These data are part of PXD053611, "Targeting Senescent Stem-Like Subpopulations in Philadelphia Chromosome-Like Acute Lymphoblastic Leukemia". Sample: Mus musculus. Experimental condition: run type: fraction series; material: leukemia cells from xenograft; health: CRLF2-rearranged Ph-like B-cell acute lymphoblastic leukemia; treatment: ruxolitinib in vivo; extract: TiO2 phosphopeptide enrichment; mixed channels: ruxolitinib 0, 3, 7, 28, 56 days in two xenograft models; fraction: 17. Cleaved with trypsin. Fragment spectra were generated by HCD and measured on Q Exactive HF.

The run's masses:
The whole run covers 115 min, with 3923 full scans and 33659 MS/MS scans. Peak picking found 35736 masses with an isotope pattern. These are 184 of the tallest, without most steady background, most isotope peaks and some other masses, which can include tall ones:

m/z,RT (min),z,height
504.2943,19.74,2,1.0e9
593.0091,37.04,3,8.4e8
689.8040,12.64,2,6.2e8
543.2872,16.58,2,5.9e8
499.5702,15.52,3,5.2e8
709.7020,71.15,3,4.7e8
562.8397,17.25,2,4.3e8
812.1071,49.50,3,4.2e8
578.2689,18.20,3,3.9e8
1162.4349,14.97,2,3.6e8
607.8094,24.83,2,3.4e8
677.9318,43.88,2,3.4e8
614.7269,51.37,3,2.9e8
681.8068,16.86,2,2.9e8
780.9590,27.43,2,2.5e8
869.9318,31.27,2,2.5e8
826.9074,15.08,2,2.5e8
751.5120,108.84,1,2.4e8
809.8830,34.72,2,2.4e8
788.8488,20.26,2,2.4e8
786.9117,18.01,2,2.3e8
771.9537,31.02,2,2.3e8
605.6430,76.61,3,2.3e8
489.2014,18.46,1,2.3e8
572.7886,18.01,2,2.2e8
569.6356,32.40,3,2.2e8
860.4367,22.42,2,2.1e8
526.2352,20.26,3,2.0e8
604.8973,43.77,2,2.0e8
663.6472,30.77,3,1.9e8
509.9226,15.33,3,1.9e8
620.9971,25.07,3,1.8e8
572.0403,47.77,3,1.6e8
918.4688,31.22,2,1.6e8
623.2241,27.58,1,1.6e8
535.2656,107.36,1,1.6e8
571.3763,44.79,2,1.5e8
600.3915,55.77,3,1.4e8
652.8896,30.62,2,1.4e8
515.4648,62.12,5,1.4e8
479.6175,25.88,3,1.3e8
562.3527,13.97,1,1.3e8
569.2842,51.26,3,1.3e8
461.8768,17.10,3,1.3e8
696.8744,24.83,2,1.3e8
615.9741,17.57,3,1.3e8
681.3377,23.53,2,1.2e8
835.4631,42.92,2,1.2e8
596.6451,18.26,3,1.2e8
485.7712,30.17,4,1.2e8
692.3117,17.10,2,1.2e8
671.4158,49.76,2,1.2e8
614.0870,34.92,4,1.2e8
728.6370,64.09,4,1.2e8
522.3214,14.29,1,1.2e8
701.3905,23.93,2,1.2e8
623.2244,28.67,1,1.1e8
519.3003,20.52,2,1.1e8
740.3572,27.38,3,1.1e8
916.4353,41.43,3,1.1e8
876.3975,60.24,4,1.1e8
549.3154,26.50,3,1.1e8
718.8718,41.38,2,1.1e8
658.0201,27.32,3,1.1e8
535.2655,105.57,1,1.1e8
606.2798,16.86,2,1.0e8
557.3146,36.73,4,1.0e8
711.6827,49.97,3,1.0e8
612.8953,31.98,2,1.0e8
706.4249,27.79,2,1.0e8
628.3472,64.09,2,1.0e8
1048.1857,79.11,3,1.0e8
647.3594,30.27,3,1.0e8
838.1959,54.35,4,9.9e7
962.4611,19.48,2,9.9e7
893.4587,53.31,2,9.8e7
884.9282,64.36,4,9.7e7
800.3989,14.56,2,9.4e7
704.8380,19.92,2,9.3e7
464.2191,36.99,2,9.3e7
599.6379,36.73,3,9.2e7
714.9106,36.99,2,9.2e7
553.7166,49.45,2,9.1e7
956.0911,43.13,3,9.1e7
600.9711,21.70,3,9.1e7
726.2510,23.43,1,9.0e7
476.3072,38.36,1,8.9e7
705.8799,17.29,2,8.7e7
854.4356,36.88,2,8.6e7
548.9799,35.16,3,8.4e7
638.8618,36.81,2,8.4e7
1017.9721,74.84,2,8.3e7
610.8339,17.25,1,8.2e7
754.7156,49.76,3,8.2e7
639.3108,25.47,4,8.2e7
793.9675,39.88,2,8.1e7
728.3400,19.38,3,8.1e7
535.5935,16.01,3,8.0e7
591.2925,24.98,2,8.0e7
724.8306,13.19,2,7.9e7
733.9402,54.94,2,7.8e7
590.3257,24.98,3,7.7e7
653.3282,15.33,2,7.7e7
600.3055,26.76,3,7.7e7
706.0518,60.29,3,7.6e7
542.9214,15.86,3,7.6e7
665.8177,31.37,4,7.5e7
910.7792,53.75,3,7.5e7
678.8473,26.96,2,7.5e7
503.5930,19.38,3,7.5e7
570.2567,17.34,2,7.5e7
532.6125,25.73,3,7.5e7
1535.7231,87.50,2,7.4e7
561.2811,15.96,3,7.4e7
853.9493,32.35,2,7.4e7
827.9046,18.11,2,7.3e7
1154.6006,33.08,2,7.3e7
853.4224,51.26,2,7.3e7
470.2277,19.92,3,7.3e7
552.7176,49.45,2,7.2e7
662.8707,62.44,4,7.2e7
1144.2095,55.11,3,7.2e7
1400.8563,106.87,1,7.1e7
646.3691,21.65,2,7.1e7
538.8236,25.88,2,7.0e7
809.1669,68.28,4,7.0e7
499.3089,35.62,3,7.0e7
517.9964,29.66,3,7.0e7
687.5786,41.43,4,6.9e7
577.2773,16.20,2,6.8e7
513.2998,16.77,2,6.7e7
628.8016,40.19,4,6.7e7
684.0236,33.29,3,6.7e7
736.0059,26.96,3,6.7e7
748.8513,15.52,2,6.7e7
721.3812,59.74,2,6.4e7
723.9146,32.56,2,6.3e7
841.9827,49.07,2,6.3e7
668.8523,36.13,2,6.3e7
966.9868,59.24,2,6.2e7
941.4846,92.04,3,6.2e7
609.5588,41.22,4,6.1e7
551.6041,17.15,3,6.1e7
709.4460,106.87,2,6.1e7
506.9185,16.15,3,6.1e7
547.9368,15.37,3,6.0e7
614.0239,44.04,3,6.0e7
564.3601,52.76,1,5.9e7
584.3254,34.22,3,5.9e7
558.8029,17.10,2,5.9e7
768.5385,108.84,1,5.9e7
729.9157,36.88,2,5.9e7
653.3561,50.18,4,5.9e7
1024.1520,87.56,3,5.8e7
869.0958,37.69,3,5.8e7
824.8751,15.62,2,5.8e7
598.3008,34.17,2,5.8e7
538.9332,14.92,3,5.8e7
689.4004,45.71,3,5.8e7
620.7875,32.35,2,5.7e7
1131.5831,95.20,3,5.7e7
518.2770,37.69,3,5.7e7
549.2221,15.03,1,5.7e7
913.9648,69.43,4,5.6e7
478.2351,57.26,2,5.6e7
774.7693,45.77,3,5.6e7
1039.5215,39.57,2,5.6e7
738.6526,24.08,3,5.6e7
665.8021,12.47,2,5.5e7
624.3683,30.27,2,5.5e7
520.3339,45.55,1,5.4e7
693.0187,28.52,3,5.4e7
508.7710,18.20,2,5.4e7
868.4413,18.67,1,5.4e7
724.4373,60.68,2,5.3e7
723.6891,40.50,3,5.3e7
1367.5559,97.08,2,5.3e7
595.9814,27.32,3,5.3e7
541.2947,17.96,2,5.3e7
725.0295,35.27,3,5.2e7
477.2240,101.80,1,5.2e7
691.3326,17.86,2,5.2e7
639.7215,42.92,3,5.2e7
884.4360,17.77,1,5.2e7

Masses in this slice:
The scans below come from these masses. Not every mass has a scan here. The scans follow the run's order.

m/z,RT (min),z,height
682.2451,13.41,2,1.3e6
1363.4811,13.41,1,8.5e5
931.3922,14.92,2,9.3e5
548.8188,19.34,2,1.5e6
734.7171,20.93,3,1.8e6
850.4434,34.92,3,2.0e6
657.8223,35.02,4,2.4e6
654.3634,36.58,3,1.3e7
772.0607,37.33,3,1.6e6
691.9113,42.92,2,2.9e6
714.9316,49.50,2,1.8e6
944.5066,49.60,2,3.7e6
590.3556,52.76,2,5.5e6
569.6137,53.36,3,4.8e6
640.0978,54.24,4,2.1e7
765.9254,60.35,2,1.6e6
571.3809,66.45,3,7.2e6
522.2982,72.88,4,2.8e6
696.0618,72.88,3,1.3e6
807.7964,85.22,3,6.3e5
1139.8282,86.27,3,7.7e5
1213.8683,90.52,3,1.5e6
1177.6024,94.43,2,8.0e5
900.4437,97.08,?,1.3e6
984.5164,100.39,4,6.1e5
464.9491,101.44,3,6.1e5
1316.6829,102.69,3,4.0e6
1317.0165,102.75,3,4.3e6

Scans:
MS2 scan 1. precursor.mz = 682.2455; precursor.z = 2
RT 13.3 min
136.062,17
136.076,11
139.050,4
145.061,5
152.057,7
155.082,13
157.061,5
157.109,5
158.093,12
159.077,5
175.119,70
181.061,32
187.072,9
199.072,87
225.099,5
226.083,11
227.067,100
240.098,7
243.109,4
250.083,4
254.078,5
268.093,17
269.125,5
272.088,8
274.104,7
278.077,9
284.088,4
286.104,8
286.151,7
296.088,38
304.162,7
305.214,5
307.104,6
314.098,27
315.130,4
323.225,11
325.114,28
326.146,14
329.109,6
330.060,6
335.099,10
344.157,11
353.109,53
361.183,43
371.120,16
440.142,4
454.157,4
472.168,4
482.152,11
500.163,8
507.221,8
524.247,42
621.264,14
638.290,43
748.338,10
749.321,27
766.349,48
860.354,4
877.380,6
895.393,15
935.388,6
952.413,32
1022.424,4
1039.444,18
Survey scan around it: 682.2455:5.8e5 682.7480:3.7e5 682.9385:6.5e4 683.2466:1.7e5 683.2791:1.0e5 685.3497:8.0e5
Peak annotations:
- y1 +R, 175.119
- y2 +E, 304.162
- y3 +G, 361.183
- y4 +Y, 524.247
- y5 +N, 638.290
- y6 +Q, 766.349
- y7 +E, 895.393
- y8 +G, 952.413
- y9 +S, 1039.444
- y1-18, 157.109
- y1-17, 158.093
- y2-18, 286.151
- y3-17, 344.157
- y4-17, 507.221
- y5-17, 621.264
- y6-18, 748.338
- y6-17, 749.321
- y7-18, 877.380
- y8-17, 935.388
- y9-17, 1022.424
- b2-98, 227.067
- b3-98, 314.098
- b4-98, 371.120
- b5-98, 500.163
- SG internal, 145.061
- GE-28 internal, 159.077
- GE internal, 187.072
- QN internal, 243.109
- SGE internal, 274.104
- GEQ internal, 315.130
- immonium Y, 136.076
Proposed peptide: (ac)-S(ph)DSGEQNYGER - 90%; alternatively (ac)-SDS(ph)GEQNYGER - 5%

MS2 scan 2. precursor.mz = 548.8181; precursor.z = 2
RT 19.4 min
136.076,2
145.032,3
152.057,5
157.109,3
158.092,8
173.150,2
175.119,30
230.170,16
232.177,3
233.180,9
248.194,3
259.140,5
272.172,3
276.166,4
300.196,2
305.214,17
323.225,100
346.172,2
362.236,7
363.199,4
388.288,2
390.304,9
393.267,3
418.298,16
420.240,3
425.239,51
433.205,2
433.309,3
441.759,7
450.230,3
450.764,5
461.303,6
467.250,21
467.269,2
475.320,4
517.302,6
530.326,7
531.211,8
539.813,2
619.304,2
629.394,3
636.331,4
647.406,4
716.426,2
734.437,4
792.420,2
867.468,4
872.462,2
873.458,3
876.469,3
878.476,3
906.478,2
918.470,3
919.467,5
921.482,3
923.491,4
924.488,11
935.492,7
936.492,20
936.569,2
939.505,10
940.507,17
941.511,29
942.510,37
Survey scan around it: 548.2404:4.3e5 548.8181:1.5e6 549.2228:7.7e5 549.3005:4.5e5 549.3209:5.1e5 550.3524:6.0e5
Peak annotations:
- y1 +R, 175.119
- y2 +T, 276.166
- y3 +S, 363.199
- y4 +S, 450.230
- y6 +SV, 636.331
- b1 +(tmtpro)-G, 362.236
- b2 +V, 461.303
- b4 +SV, 647.406
- b5 +S, 734.437
- y1-18, 157.109
- y1-17, 158.092
- y2-17, 259.140
- y3-17, 346.172
- y4-17, 433.205
- y6-17, 619.304
- b3-18, 530.326
- b4-18, 629.394
- b5-18, 716.426
- a2, 433.309
- precursor-18^2, 539.813
- whole tag, 305.214
Proposed peptide: (tmtpro)-GVSVSSTR - 99%

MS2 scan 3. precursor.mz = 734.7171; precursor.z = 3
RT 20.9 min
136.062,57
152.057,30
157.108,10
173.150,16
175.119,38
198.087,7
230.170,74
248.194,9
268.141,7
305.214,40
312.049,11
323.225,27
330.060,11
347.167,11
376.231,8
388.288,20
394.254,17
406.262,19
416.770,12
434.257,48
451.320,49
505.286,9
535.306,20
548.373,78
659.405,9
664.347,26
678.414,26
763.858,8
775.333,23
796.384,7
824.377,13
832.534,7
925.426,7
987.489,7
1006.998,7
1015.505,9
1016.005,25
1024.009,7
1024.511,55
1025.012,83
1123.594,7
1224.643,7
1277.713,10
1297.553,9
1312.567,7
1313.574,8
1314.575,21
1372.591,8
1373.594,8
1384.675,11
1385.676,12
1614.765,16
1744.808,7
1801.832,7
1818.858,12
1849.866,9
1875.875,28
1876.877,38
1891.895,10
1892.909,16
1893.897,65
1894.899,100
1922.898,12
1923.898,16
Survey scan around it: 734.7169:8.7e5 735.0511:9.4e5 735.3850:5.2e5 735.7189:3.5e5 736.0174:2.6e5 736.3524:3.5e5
Peak annotations:
- y1 +K(tmtpro), 451.320
- y2 +P, 548.373
- y4 +RQ, 832.534
- y4^2, 416.770
- y8, 1277.713
- b1 +(tmtpro)-E, 434.257
- b2 +T, 535.306
- b3 +E, 664.347
- b4 +C(cam), 824.377
- b5 +T, 925.426
- b10^2, 763.858
- y3-17, 659.405
- a1, 406.262
- a4, 796.384
- whole tag, 305.214
Proposed peptide: (tmtpro)-ETEC(cam)TSTQERQPK(tmtpro) - 99%

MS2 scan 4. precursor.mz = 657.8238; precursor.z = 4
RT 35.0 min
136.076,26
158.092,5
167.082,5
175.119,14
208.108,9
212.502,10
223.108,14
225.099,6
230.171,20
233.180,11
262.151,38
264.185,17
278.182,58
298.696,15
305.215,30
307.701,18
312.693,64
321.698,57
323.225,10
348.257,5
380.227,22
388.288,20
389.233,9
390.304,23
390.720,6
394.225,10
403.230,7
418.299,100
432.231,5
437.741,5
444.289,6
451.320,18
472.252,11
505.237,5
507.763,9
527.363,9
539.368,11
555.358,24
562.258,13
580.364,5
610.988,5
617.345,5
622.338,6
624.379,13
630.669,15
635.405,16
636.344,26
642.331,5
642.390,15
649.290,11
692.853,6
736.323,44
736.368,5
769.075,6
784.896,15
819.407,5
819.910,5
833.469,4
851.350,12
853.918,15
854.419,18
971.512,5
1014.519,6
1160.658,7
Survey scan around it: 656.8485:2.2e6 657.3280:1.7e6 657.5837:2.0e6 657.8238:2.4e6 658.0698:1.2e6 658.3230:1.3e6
Peak annotations:
- y1 +R, 175.119
- y2 +S, 262.151
- y5 +GGE, 505.237
- y6 +G, 562.258
- y7 +S, 649.290
- y8 +S, 736.323
- y9 +N(deam), 851.350
- y10^2 +K(tmtpro), 642.331
- y11^2 +T, 692.853
- y12^2 +S, 736.368
- y13^2 +P, 784.896
- b1 +(tmtpro)-L, 418.299
- b2 +H, 555.358
- b2^2, 278.182
- b3 +S, 642.390
- b3^2, 321.698
- b4^2 +Y, 403.230
- y1-17, 158.092
- y14-18^2, 819.407
- b3-18, 624.379
- b3-18^2, 312.693
- b4-18^2, 394.225
- b5-98^2, 437.741
- a1, 390.304
- a2, 527.363
- HS internal, 225.099
- PSTK(tmtpro)N(deam) internal, 833.469
- immonium Y, 136.076
- whole tag, 305.215
- y14-18^2 13C, 819.910
Proposed peptide: (tmtpro)-LHSYS(ph)SPSTK(tmtpro)N(deam)SSGGGESR as its M+1 isotope - 90%

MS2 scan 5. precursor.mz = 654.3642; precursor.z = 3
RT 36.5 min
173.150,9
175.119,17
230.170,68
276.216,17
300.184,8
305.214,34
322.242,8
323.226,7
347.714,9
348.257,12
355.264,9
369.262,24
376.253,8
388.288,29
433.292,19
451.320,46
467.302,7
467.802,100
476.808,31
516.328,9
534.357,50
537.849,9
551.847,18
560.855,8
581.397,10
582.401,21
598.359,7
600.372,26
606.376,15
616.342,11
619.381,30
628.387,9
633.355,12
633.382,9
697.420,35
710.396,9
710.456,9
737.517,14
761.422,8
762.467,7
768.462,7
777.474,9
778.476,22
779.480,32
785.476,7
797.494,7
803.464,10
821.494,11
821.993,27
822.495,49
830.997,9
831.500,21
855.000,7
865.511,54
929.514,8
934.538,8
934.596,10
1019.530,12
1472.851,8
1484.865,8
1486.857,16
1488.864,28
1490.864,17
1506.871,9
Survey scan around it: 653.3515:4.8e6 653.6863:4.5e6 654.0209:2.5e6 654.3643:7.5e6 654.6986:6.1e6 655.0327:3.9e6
Peak annotations:
- y1 +K(tmtpro), 451.320
- y2 +M(ox), 598.359
- y3 +Y, 761.422
- y5 +PA, 929.514
- b1 +(tmtpro)-K(tmtpro), 737.517
- b1^2, 369.262
- b2^2 +Q, 433.292
- y2-64, 534.357
- y3-64, 697.420
- y4-64, 768.462
- y5-64, 865.511
- b3-98, 934.596
- b3-98^2, 467.802
- b4-98^2, 516.328
- b5-98^2, 551.847
- b6-98^2, 633.382
- whole tag, 305.214
Proposed peptide: (tmtpro)-K(tmtpro)QS(ph)PAYM(ox)K(tmtpro) - 99%

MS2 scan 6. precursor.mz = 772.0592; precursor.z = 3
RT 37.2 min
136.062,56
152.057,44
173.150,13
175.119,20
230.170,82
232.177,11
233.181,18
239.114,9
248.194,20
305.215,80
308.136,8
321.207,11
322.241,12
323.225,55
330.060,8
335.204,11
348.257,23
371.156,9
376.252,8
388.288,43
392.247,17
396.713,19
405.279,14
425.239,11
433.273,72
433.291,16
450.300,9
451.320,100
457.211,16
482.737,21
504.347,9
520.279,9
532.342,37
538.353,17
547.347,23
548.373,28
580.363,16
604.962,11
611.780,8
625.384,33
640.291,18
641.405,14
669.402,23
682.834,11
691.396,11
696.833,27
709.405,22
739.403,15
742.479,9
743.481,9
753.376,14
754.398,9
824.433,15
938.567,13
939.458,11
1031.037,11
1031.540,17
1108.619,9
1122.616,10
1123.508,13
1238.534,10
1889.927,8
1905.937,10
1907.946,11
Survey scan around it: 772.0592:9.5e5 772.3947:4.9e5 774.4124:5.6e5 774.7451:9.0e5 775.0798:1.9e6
Peak annotations:
- y1 +K(tmtpro), 451.320
- y2 +E, 580.363
- y3 +E, 709.405
- y4 +D, 824.433
- y5 +D, 939.458
- b1 +(tmtpro)-Q, 433.273
- b2^2 +K(tmtpro), 433.291
- b4^2 +ID, 547.347
- y3-18, 691.396
- y7-98, 1123.508
- y8-98, 1238.534
- b8-98^2, 754.398
- a1, 405.279
- precursor-98^3, 739.403
- whole tag, 305.215
Proposed peptide: (tmtpro)-QK(tmtpro)IDS(ph)DDDEEK(tmtpro) - 99%

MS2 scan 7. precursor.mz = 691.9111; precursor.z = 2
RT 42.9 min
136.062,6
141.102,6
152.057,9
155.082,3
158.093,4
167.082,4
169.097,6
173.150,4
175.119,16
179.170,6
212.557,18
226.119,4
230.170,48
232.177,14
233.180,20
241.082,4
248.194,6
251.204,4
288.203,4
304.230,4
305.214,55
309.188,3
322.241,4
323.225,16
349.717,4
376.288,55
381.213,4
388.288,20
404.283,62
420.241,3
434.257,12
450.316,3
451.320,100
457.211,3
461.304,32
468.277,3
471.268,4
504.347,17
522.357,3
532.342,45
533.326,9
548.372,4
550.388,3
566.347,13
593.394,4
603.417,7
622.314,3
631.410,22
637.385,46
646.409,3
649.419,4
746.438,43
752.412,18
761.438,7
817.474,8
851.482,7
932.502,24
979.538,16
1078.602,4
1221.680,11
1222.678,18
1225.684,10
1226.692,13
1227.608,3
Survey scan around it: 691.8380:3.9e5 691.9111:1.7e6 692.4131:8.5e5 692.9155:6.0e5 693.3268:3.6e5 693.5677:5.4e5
Peak annotations:
- y1 +K(tmtpro), 451.320
- y2 +D, 566.347
- y3 +A, 637.385
- y4 +N(deam), 752.412
- y5 +V, 851.482
- y7 +GA, 979.538
- b1 +(tmtpro)-V, 404.283
- b2 +G, 461.304
- b3 +A, 532.342
- b4 +V, 631.410
- b5 +N(deam), 746.438
- b6 +A, 817.474
- b7 +D, 932.502
- a1, 376.288
- a3, 504.347
- a4, 603.417
- whole tag, 305.214
Proposed peptide: (tmtpro)-VGAVN(deam)ADK(tmtpro) - 99%

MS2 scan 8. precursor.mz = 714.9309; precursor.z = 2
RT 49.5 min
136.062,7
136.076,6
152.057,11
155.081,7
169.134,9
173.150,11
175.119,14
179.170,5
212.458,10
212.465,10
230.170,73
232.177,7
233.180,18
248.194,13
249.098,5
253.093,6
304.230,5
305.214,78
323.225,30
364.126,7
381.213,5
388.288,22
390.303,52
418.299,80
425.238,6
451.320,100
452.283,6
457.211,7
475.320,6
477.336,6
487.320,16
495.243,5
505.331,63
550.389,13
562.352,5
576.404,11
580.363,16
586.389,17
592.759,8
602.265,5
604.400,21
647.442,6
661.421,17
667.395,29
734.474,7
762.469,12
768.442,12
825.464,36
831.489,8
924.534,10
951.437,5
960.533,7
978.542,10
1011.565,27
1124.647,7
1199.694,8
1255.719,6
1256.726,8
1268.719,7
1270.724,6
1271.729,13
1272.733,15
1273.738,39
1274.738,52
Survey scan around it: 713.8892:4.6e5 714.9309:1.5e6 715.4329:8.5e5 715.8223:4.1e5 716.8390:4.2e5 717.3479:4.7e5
Peak annotations:
- y1 +K(tmtpro), 451.320
- y2 +E, 580.363
- y3 +S, 667.395
- y4 +T, 768.442
- y5 +G, 825.464
- y6 +V, 924.534
- y7 +S, 1011.565
- b1 +(tmtpro)-L, 418.299
- b2 +S, 505.331
- b3 +V, 604.400
- b4 +G, 661.421
- b5 +T, 762.469
- b7 +SE, 978.542
- y2-18, 562.352
- b2-18, 487.320
- b3-18, 586.389
- b6-18, 831.489
- b7-18, 960.533
- a1, 390.303
- a2, 477.336
- a3, 576.404
- a5, 734.474
- whole tag, 305.214
Proposed peptide: (tmtpro)-LSVGTSEK(tmtpro) - 99%

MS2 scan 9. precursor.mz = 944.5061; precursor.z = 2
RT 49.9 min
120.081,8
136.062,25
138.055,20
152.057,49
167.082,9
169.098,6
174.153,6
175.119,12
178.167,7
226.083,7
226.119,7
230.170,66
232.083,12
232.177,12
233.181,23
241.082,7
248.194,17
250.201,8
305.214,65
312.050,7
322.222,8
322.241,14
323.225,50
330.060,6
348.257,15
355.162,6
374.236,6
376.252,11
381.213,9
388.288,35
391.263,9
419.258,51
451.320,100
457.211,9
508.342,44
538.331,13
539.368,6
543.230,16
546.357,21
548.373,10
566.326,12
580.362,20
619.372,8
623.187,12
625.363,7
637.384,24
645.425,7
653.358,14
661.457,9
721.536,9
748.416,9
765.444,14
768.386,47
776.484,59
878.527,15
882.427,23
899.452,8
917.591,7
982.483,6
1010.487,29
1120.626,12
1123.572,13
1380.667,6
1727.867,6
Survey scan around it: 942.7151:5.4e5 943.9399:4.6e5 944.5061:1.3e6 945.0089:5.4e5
Peak annotations:
- y1 +K(tmtpro), 451.320
- y2 +G, 508.342
- y3 +E, 637.384
- y4 +Q, 765.444
- y5 +L, 878.527
- y7 +NQ, 1120.626
- b1 +(tmtpro)-N, 419.258
- b2 +F, 566.326
- b3 +S, 653.358
- b4 +D, 768.386
- b5 +N, 882.427
- b6 +Q, 1010.487
- b7 +L, 1123.572
- b9 +QE, 1380.667
- y3-18, 619.372
- y4-17, 748.416
- a1, 391.263
- a2, 538.331
- a3, 625.363
- immonium F, 120.081
- whole tag, 305.214
Proposed peptide: (tmtpro)-NFSDNQLQEGK(tmtpro) - 99%

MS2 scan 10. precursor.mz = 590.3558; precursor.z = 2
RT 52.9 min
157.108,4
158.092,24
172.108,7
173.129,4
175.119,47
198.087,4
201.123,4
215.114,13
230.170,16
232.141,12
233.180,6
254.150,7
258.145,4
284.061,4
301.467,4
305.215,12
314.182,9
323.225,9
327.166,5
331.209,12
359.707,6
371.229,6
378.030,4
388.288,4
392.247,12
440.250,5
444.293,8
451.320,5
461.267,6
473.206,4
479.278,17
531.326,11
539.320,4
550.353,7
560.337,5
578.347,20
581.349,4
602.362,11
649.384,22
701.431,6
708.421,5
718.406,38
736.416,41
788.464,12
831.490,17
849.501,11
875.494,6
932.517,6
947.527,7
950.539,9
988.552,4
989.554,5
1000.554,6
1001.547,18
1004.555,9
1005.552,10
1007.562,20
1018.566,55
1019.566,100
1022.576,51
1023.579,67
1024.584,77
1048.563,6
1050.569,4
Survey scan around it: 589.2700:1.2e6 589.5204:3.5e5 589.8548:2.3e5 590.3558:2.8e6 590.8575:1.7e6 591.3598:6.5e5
Peak annotations:
- y1 +R, 175.119
- y2 +G, 232.141
- y3 +V, 331.209
- y4 +L, 444.293
- y5 +S, 531.326
- y6 +A, 602.362
- y7 +V, 701.431
- y8 +S, 788.464
- b1 +(tmtpro)-S, 392.247
- b2 +S, 479.278
- b3 +V, 578.347
- b4 +A, 649.384
- b5 +S, 736.416
- b6 +L, 849.501
- y1-18, 157.108
- y1-17, 158.092
- y2-17, 215.114
- y3-17, 314.182
- b2-18, 461.267
- b3-18, 560.337
- b5-18, 718.406
- b6-18, 831.490
- a3, 550.353
- a5, 708.421
- precursor-18^2, 581.349
- SVA internal, 258.145
- VASL internal, 371.229
- whole tag, 305.215
Proposed peptide: (tmtpro)-SSVASLVGR - 99%

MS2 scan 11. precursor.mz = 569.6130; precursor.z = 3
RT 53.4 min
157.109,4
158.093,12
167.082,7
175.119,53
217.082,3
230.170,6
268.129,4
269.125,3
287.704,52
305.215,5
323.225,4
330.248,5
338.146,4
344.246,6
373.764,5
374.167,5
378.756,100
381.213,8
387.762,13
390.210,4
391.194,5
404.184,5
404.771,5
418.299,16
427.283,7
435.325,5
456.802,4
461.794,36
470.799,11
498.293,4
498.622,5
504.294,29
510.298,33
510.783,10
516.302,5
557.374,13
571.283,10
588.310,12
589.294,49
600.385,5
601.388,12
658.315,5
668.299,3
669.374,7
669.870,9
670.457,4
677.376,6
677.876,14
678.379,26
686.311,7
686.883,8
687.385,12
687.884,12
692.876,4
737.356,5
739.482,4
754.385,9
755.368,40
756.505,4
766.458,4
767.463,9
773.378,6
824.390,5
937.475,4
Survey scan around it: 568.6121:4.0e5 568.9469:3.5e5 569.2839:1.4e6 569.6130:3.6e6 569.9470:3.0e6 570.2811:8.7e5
Peak annotations:
- y1 +R, 175.119
- y3 +SQ, 390.210
- y5 +PT, 588.310
- b1 +(tmtpro)-L, 418.299
- b2^2 +R, 287.704
- b3^2 +L, 344.246
- y1-18, 157.109
- y1-17, 158.093
- y5-17, 571.283
- y7-98, 754.385
- b2-17, 557.374
- b3-17, 670.457
- b4-98, 756.505
- b4-98^2, 378.756
- b5-98^2, 427.283
- b6-98^2, 510.783
- whole tag, 305.215
Proposed peptide: (tmtpro)-LRLS(ph)PS(ph)PTSQR as its M+1 isotope - 35%

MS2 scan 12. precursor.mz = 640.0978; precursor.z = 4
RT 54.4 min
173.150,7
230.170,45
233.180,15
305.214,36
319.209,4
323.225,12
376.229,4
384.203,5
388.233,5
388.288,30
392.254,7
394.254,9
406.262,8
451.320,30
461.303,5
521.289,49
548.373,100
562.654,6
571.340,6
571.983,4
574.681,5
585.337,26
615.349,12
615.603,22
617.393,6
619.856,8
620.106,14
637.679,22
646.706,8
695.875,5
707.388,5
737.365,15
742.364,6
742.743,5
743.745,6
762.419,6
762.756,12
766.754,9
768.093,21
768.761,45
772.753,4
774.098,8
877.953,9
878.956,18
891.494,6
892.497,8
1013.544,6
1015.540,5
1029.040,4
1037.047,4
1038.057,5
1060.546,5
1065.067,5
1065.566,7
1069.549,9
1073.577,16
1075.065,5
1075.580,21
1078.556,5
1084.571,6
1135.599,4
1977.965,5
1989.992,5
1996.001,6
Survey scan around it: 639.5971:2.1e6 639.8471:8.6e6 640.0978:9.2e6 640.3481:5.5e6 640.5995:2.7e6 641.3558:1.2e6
Peak annotations:
- y1 +K(tmtpro), 451.320
- y2 +P, 548.373
- b1 +(tmtpro)-T, 406.262
- b2 +D, 521.289
- b4 +SE, 737.365
- b5^2 +K(tmtpro), 585.337
- b10^3, 571.983
- y3-98, 617.393
- precursor-98^4, 615.349
- whole tag, 305.214
- precursor-98^4 13C, 615.603
Proposed peptide: (tmtpro)-TDSEK(tmtpro)PFRGSQS(ph)PK(tmtpro) as its M+1 isotope - 90%; alternatively (tmtpro)-TDSEK(tmtpro)PFRGS(ph)QSPK(tmtpro) as its M+1 isotope - 5%

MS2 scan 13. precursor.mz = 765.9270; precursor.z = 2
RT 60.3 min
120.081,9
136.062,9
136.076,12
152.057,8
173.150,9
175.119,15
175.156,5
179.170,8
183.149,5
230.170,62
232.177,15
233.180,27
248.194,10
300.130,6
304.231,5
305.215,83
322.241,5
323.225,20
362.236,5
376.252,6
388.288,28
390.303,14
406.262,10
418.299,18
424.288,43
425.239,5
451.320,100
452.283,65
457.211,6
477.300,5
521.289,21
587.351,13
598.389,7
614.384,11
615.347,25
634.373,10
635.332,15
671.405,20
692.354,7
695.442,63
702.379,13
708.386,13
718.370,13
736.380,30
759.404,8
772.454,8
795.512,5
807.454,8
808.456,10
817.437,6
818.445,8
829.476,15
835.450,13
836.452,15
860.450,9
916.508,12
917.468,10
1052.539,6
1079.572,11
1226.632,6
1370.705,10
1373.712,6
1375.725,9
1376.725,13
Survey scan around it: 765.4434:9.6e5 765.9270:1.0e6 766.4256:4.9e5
Peak annotations:
- y1 +K(tmtpro), 451.320
- y2 +Y, 614.384
- y3 +G, 671.405
- y4 +T, 772.454
- y5 +G, 829.476
- y6 +S, 916.508
- y7 +Y, 1079.572
- b1 +(tmtpro)-F, 452.283
- b2 +Y, 615.347
- b3 +S, 702.379
- b4 +G, 759.404
- b5 +T, 860.450
- b6 +G, 917.468
- a1, 424.288
- a2, 587.351
- immonium F, 120.081
- immonium Y, 136.076
- whole tag, 305.215
Proposed peptide: (tmtpro)-FYSGTGYK(tmtpro) - 99%

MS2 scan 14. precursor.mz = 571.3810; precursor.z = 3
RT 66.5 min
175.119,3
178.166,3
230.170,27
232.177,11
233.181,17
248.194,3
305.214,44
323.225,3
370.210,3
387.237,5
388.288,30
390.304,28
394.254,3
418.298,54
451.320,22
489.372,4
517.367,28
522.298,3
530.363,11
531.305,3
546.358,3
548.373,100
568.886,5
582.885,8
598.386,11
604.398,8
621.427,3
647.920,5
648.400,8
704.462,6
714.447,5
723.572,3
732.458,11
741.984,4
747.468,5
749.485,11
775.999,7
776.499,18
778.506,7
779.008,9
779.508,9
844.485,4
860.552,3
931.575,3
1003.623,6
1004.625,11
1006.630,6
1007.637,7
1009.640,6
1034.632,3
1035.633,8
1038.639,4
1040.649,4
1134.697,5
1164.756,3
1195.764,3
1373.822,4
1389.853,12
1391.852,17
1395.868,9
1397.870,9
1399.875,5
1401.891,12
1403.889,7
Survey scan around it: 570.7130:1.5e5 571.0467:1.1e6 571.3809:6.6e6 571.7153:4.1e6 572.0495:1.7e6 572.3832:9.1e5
Peak annotations:
- y1 +K(tmtpro), 451.320
- y2 +P, 548.373
- y5 +SQK(tmtpro), 1195.764
- y5^2, 598.386
- y6^2 +V, 647.920
- b1 +(tmtpro)-L, 418.298
- b2 +V, 517.367
- b3 +S, 604.398
- b4 +Q, 732.458
- b5 +K(tmtpro), 1164.756
- b5^2, 582.885
- y2-18, 530.363
- y4-17^2, 546.358
- b4-18, 714.447
- a1, 390.304
- a2, 489.372
- a4, 704.462
- SQK(tmtpro) internal, 648.400
- VSQK(tmtpro) internal, 747.468
- whole tag, 305.214
Proposed peptide: (tmtpro)-LVSQK(tmtpro)PK(tmtpro) - 99%

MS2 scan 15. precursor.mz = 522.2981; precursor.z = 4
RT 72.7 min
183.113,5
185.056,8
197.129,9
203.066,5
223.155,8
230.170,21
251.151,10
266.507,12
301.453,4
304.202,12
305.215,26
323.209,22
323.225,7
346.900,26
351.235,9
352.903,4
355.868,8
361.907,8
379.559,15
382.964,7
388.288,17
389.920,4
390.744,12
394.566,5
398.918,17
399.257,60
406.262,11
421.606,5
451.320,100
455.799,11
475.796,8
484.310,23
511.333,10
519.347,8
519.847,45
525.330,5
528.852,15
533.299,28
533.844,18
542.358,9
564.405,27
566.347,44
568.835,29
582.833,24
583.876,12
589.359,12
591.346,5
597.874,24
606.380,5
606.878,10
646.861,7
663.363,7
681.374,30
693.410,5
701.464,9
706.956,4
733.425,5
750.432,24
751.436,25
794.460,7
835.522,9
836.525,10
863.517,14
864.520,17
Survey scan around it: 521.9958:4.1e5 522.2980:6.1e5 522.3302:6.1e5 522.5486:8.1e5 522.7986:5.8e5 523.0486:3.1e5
Peak annotations:
- y1 +K(tmtpro), 451.320
- y2 +D, 566.347
- y3 +D, 681.374
- y4 +L, 794.460
- b6^2, 533.299
- b6^3, 355.868
- b7^2 +V, 582.833
- b8^2 +Q, 646.861
- y3-18, 663.363
- b4-98^2, 399.257
- b5-98^2, 455.799
- b6-98^2, 484.310
- b7-98^2, 533.844
- b8-98^2, 597.874
- whole tag, 305.215
Proposed peptide: (tmtpro)-RRPT(ph)LGVQLDDK(tmtpro) - 99%

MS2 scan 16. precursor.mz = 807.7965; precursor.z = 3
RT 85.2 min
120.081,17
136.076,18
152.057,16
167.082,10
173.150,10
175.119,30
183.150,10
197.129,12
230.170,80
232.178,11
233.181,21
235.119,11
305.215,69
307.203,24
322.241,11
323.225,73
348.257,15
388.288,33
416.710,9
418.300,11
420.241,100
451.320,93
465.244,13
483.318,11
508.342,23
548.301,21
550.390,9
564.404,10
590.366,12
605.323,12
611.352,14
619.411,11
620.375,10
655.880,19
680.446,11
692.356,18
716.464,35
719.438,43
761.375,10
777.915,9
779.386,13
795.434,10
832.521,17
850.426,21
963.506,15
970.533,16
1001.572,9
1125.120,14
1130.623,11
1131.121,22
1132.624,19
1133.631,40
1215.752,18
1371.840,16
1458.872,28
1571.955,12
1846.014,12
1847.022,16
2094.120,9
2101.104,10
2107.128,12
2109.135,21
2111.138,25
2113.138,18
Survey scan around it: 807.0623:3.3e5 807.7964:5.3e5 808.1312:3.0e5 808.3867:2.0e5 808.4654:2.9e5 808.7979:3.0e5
Peak annotations:
- y1 +K(tmtpro), 451.320
- y2 +G, 508.342
- y4 +PN, 719.438
- y5 +L, 832.521
- y9, 1215.752
- y11 +GV, 1371.840
- y12 +S, 1458.872
- y13 +L, 1571.955
- y18^2, 1001.572
- b1 +(tmtpro)-D, 420.241
- b2 +Q, 548.301
- b3 +G, 605.323
- b4 +S, 692.356
- b5 +S, 779.386
- b6 +A, 850.426
- b7 +L, 963.506
- b14^2, 795.434
- b5-18, 761.375
- whole tag, 305.215
Proposed peptide: (tmtpro)-DQGSSALSGVGGIRLPNGK(tmtpro) - 99%

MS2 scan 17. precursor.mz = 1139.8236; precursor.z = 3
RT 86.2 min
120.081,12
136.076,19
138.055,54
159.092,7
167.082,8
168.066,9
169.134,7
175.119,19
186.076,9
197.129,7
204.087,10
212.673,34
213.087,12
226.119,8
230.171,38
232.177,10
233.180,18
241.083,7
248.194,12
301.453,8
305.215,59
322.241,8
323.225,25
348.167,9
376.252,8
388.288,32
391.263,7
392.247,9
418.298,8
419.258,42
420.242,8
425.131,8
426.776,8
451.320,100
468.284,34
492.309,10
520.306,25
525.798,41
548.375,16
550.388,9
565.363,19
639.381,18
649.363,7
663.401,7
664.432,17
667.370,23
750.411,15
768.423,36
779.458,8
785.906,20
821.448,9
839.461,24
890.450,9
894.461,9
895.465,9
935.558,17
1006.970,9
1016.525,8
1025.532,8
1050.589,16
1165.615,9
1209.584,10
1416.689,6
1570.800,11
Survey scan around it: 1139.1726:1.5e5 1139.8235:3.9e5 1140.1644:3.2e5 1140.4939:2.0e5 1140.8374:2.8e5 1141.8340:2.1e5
Peak annotations:
- y1 +K(tmtpro), 451.320
- y2 +N, 565.363
- y3 +V, 664.432
- y4 +D, 779.458
- y5 +R, 935.558
- y5^2, 468.284
- y6 +D, 1050.589
- y6^2, 525.798
- y7 +D, 1165.615
- y10 +YEI, 1570.800
- y10^2, 785.906
- b1 +(tmtpro)-N, 419.258
- b2 +T, 520.306
- b3 +F, 667.370
- b4 +T, 768.423
- b5 +A, 839.461
- b6 +W, 1025.532
- b3-18, 649.363
- b4-18, 750.411
- b5-18, 821.448
- a1, 391.263
- a2, 492.309
- a3, 639.381
- immonium F, 120.081
- immonium Y, 136.076
- immonium W, 159.092
- whole tag, 305.215
Proposed peptide: (tmtpro)-NTFTAWS(ph)EEDS(ph)DYEIDDRDVNK(tmtpro) - 90%

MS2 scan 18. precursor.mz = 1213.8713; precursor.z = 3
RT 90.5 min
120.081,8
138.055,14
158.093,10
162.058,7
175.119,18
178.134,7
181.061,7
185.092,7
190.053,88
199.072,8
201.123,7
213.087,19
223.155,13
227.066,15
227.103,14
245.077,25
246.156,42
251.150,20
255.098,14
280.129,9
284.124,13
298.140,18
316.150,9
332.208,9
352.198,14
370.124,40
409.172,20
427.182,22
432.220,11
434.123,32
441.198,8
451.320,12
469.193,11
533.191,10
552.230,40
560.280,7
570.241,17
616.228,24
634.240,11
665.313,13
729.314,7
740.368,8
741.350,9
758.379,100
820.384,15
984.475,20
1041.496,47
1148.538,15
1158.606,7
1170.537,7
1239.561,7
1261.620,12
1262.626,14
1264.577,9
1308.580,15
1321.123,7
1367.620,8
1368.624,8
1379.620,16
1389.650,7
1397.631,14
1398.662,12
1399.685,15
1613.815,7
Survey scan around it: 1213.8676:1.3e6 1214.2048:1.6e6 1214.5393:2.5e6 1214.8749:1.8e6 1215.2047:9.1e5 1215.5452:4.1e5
Peak annotations:
- y1 +R, 175.119
- y2 +A, 246.156
- y4 +GE, 432.220
- y5 +Q, 560.280
- y7 +PT, 758.379
- y9 +PE, 984.475
- y10 +G, 1041.496
- y11 +E, 1170.537
- b1 +(ac)-M(ox), 190.053
- b3 +ED, 434.123
- b4 +V, 533.191
- b5 +T, 634.240
- y1-17, 158.093
- y7-18, 740.368
- y7-17, 741.350
- y12-98, 1239.561
- y14-98, 1397.631
- b2-64, 255.098
- b3-64, 370.124
- b4-64, 469.193
- b5-64, 570.241
- b5-18, 616.228
- b6-18, 729.314
- b7-64, 820.384
- a1, 162.058
- PD-28 internal, 185.092
- VT internal, 201.123
- PD internal, 213.087
- LH-28 internal, 223.155
- ED-18 internal, 227.066
- PE internal, 227.103
- ED internal, 245.077
- LH internal, 251.150
- PDA internal, 284.124
- DVT-18 internal, 298.140
- DVT internal, 316.150
- TLH internal, 352.198
- immonium F, 120.081
Proposed peptide: (ac)-M(ox)EDVTLHIVERPYSGFPDASS(ph)EGPEPTQGEAR - 65%; alternatively (ac)-M(ox)EDVTLHIVERPYSGFPDAS(ph)SEGPEPTQGEAR - 20%

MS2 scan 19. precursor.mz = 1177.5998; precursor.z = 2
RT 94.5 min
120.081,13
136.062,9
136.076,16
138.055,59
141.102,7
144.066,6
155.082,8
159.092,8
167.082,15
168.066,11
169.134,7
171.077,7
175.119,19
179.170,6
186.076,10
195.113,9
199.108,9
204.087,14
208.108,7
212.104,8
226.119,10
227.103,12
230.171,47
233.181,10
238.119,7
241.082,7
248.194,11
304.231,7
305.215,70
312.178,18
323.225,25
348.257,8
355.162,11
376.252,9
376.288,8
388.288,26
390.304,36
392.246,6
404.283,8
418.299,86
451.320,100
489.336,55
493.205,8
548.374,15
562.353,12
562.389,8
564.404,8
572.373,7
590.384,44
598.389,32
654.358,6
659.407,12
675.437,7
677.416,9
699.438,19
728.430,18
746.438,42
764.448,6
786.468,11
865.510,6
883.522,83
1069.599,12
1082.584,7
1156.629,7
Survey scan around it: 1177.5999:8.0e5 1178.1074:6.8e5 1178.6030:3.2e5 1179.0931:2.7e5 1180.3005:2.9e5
Peak annotations:
- y1 +K(tmtpro), 451.320
- y2 +F, 598.389
- y3 +T, 699.438
- y4 +S, 786.468
- y5 +P, 883.522
- y6 +W, 1069.599
- y7 +S, 1156.629
- b1 +(tmtpro)-L, 418.299
- b2 +A, 489.336
- b3 +T, 590.384
- b4 +S, 677.416
- y5-18, 865.510
- b3-18, 572.373
- b4-18, 659.407
- b5-98, 746.438
- a1, 390.304
- a3, 562.389
- PE-28 internal, 199.108
- PE internal, 227.103
- PEQ internal, 355.162
- immonium F, 120.081
- immonium W, 159.092
- whole tag, 305.215
Proposed peptide: (tmtpro)-LATSS(ph)PEQSWPSTFK(tmtpro) - 90%; alternatively (tmtpro)-LATSSPEQS(ph)WPSTFK(tmtpro) - 5%

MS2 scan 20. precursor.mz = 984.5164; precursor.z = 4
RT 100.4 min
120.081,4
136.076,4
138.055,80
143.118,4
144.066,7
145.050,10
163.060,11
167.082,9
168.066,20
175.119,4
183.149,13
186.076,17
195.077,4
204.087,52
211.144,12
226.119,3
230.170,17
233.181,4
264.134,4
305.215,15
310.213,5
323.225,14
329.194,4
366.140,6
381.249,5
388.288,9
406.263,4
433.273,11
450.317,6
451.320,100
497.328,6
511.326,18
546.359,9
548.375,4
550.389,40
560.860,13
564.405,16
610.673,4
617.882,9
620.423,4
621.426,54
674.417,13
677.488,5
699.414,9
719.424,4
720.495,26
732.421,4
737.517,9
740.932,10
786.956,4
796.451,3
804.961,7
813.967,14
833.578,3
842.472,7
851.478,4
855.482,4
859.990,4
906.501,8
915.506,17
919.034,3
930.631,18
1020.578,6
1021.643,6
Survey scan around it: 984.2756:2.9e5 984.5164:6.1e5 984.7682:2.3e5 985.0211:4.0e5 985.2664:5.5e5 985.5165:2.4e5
Peak annotations: no assignments
Proposed peptide: no reliable match

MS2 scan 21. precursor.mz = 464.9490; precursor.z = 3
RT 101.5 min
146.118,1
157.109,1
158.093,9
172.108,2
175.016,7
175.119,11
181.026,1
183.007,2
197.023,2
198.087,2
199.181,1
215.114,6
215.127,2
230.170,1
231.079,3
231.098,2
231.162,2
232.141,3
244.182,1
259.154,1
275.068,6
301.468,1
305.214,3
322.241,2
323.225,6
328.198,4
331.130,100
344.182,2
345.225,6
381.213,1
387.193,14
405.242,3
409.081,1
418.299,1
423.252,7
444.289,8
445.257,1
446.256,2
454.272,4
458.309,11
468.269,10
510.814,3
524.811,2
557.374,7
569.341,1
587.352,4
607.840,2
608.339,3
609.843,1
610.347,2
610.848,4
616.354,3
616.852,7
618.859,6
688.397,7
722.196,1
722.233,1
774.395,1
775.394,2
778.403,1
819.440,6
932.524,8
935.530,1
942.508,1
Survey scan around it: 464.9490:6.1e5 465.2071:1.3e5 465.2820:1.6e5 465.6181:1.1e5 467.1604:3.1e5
Peak annotations:
- y1 +R, 175.119
- y2 +G, 232.141
- y3 +L, 345.225
- y4 +I, 458.309
- y5 +E, 587.352
- y6 +T, 688.397
- y7 +M, 819.440
- y8 +L, 932.524
- b1^2 +(tmtpro)-R, 231.162
- b5, 935.530
- b5^2, 468.269
- b6^2 +I, 524.811
- y1-18, 157.109
- y1-17, 158.093
- y2-17, 215.114
- y3-17, 328.198
- y5-18, 569.341
- b2-17, 557.374
- TEI internal, 344.182
- whole tag, 305.214
Proposed peptide: (tmtpro)-RLMTEILGR - 99%

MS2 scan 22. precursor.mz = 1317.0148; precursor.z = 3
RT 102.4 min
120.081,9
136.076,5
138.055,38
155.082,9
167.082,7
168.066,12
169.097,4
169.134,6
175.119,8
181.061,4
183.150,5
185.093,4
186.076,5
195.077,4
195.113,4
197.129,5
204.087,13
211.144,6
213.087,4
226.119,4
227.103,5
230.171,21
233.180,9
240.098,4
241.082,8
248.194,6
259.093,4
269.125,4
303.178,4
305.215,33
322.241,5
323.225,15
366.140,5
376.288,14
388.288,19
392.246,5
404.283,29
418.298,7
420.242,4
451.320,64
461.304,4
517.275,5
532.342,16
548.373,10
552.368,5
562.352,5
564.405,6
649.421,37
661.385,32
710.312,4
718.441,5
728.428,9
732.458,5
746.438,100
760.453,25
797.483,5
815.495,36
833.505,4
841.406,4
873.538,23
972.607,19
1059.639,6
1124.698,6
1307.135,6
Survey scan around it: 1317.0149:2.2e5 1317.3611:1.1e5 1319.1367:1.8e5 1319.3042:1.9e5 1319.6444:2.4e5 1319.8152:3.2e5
Peak annotations:
- y1 +K(tmtpro), 451.320
- y2 +T, 552.368
- y3 +P, 649.421
- b1 +(tmtpro)-V, 404.283
- b2 +Q, 532.342
- b3 +E, 661.385
- b4 +V, 760.453
- b5 +L, 873.538
- b6 +V, 972.607
- b7 +S, 1059.639
- y4-98, 718.441
- y5-98, 815.495
- y8-98, 1124.698
- a1, 376.288
- a4, 732.458
- PGN internal, 269.125
- whole tag, 305.215
Proposed peptide: (tmtpro)-VQEVLVSAEEETEHPGNSATEALPLVPS(ph)PTK(tmtpro) as its M+2 isotope - 90%

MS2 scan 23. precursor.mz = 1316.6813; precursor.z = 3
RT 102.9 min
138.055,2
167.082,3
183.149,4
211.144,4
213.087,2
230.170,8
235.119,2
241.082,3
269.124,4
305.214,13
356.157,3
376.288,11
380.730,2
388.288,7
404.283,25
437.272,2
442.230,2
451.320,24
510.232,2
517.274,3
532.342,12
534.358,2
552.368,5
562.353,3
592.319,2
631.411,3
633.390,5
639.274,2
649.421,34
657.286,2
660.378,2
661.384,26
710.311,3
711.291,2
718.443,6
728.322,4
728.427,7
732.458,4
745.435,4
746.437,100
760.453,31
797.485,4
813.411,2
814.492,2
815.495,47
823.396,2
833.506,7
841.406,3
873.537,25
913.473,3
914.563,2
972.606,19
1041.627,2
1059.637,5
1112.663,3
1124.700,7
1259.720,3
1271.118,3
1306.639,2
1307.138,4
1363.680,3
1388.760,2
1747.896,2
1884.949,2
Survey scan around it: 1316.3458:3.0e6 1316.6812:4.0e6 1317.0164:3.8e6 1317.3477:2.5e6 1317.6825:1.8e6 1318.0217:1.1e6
Peak annotations:
- y1 +K(tmtpro), 451.320
- y2 +T, 552.368
- y3 +P, 649.421
- y5 +PS(ph), 913.473
- b1 +(tmtpro)-V, 404.283
- b2 +Q, 532.342
- b3 +E, 661.384
- b4 +V, 760.453
- b5 +L, 873.537
- b6 +V, 972.606
- b7 +S, 1059.637
- b9 +AE, 1259.720
- b10 +E, 1388.760
- b13 +ETE, 1747.896
- b14 +H, 1884.949
- b21^2, 1271.118
- b22^2 +A, 1306.639
- y2-18, 534.358
- y3-18, 631.411
- y4-98, 718.443
- y5-98, 815.495
- y6-98, 914.563
- y8-98, 1124.700
- b7-18, 1041.627
- b8-18, 1112.663
- a1, 376.288
- a3, 633.390
- a4, 732.458
- LP-28 internal, 183.149
- LP internal, 211.144
- HP internal, 235.119
- PGN internal, 269.124
- PGNS internal, 356.157
- whole tag, 305.214
- b22^2 13C, 1307.138
Proposed peptide: (tmtpro)-VQEVLVSAEEETEHPGNSATEALPLVPS(ph)PTK(tmtpro) as its M+1 isotope - 99%

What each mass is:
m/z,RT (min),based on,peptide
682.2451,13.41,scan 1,(ac)-S(ph)DSGEQNYGER (site uncertain)
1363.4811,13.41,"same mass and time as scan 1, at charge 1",(ac)-S(ph)DSGEQNYGER (site uncertain)
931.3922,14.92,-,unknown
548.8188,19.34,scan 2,(tmtpro)-GVSVSSTR
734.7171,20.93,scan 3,(tmtpro)-ETEC(cam)TSTQERQPK(tmtpro)
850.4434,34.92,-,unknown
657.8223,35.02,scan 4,(tmtpro)-LHSYS(ph)SPSTK(tmtpro)N(deam)SSGGGESR as its M+1 isotope
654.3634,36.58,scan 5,(tmtpro)-K(tmtpro)QS(ph)PAYM(ox)K(tmtpro)
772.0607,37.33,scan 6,(tmtpro)-QK(tmtpro)IDS(ph)DDDEEK(tmtpro)
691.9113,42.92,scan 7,(tmtpro)-VGAVN(deam)ADK(tmtpro)
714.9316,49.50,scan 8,(tmtpro)-LSVGTSEK(tmtpro)
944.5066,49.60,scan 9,(tmtpro)-NFSDNQLQEGK(tmtpro)
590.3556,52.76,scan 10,(tmtpro)-SSVASLVGR
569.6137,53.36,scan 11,(tmtpro)-LRLS(ph)PS(ph)PTSQR as its M+1 isotope (only a guess)
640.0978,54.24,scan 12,(tmtpro)-TDSEK(tmtpro)PFRGSQS(ph)PK(tmtpro) as its M+1 isotope (site uncertain)
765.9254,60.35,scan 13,(tmtpro)-FYSGTGYK(tmtpro)
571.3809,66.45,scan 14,(tmtpro)-LVSQK(tmtpro)PK(tmtpro)
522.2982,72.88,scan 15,(tmtpro)-RRPT(ph)LGVQLDDK(tmtpro)
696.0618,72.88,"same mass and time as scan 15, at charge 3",(tmtpro)-RRPT(ph)LGVQLDDK(tmtpro)
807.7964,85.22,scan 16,(tmtpro)-DQGSSALSGVGGIRLPNGK(tmtpro)
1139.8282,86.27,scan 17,(tmtpro)-NTFTAWS(ph)EEDS(ph)DYEIDDRDVNK(tmtpro)
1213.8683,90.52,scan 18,(ac)-M(ox)EDVTLHIVERPYSGFPDASS(ph)EGPEPTQGEAR (site uncertain)
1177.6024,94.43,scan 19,(tmtpro)-LATSS(ph)PEQSWPSTFK(tmtpro) (site uncertain)
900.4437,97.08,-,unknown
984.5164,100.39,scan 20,unknown
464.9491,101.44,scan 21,(tmtpro)-RLMTEILGR
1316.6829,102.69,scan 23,(tmtpro)-VQEVLVSAEEETEHPGNSATEALPLVPS(ph)PTK(tmtpro) as its M+1 isotope
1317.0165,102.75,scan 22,(tmtpro)-VQEVLVSAEEETEHPGNSATEALPLVPS(ph)PTK(tmtpro) as its M+2 isotope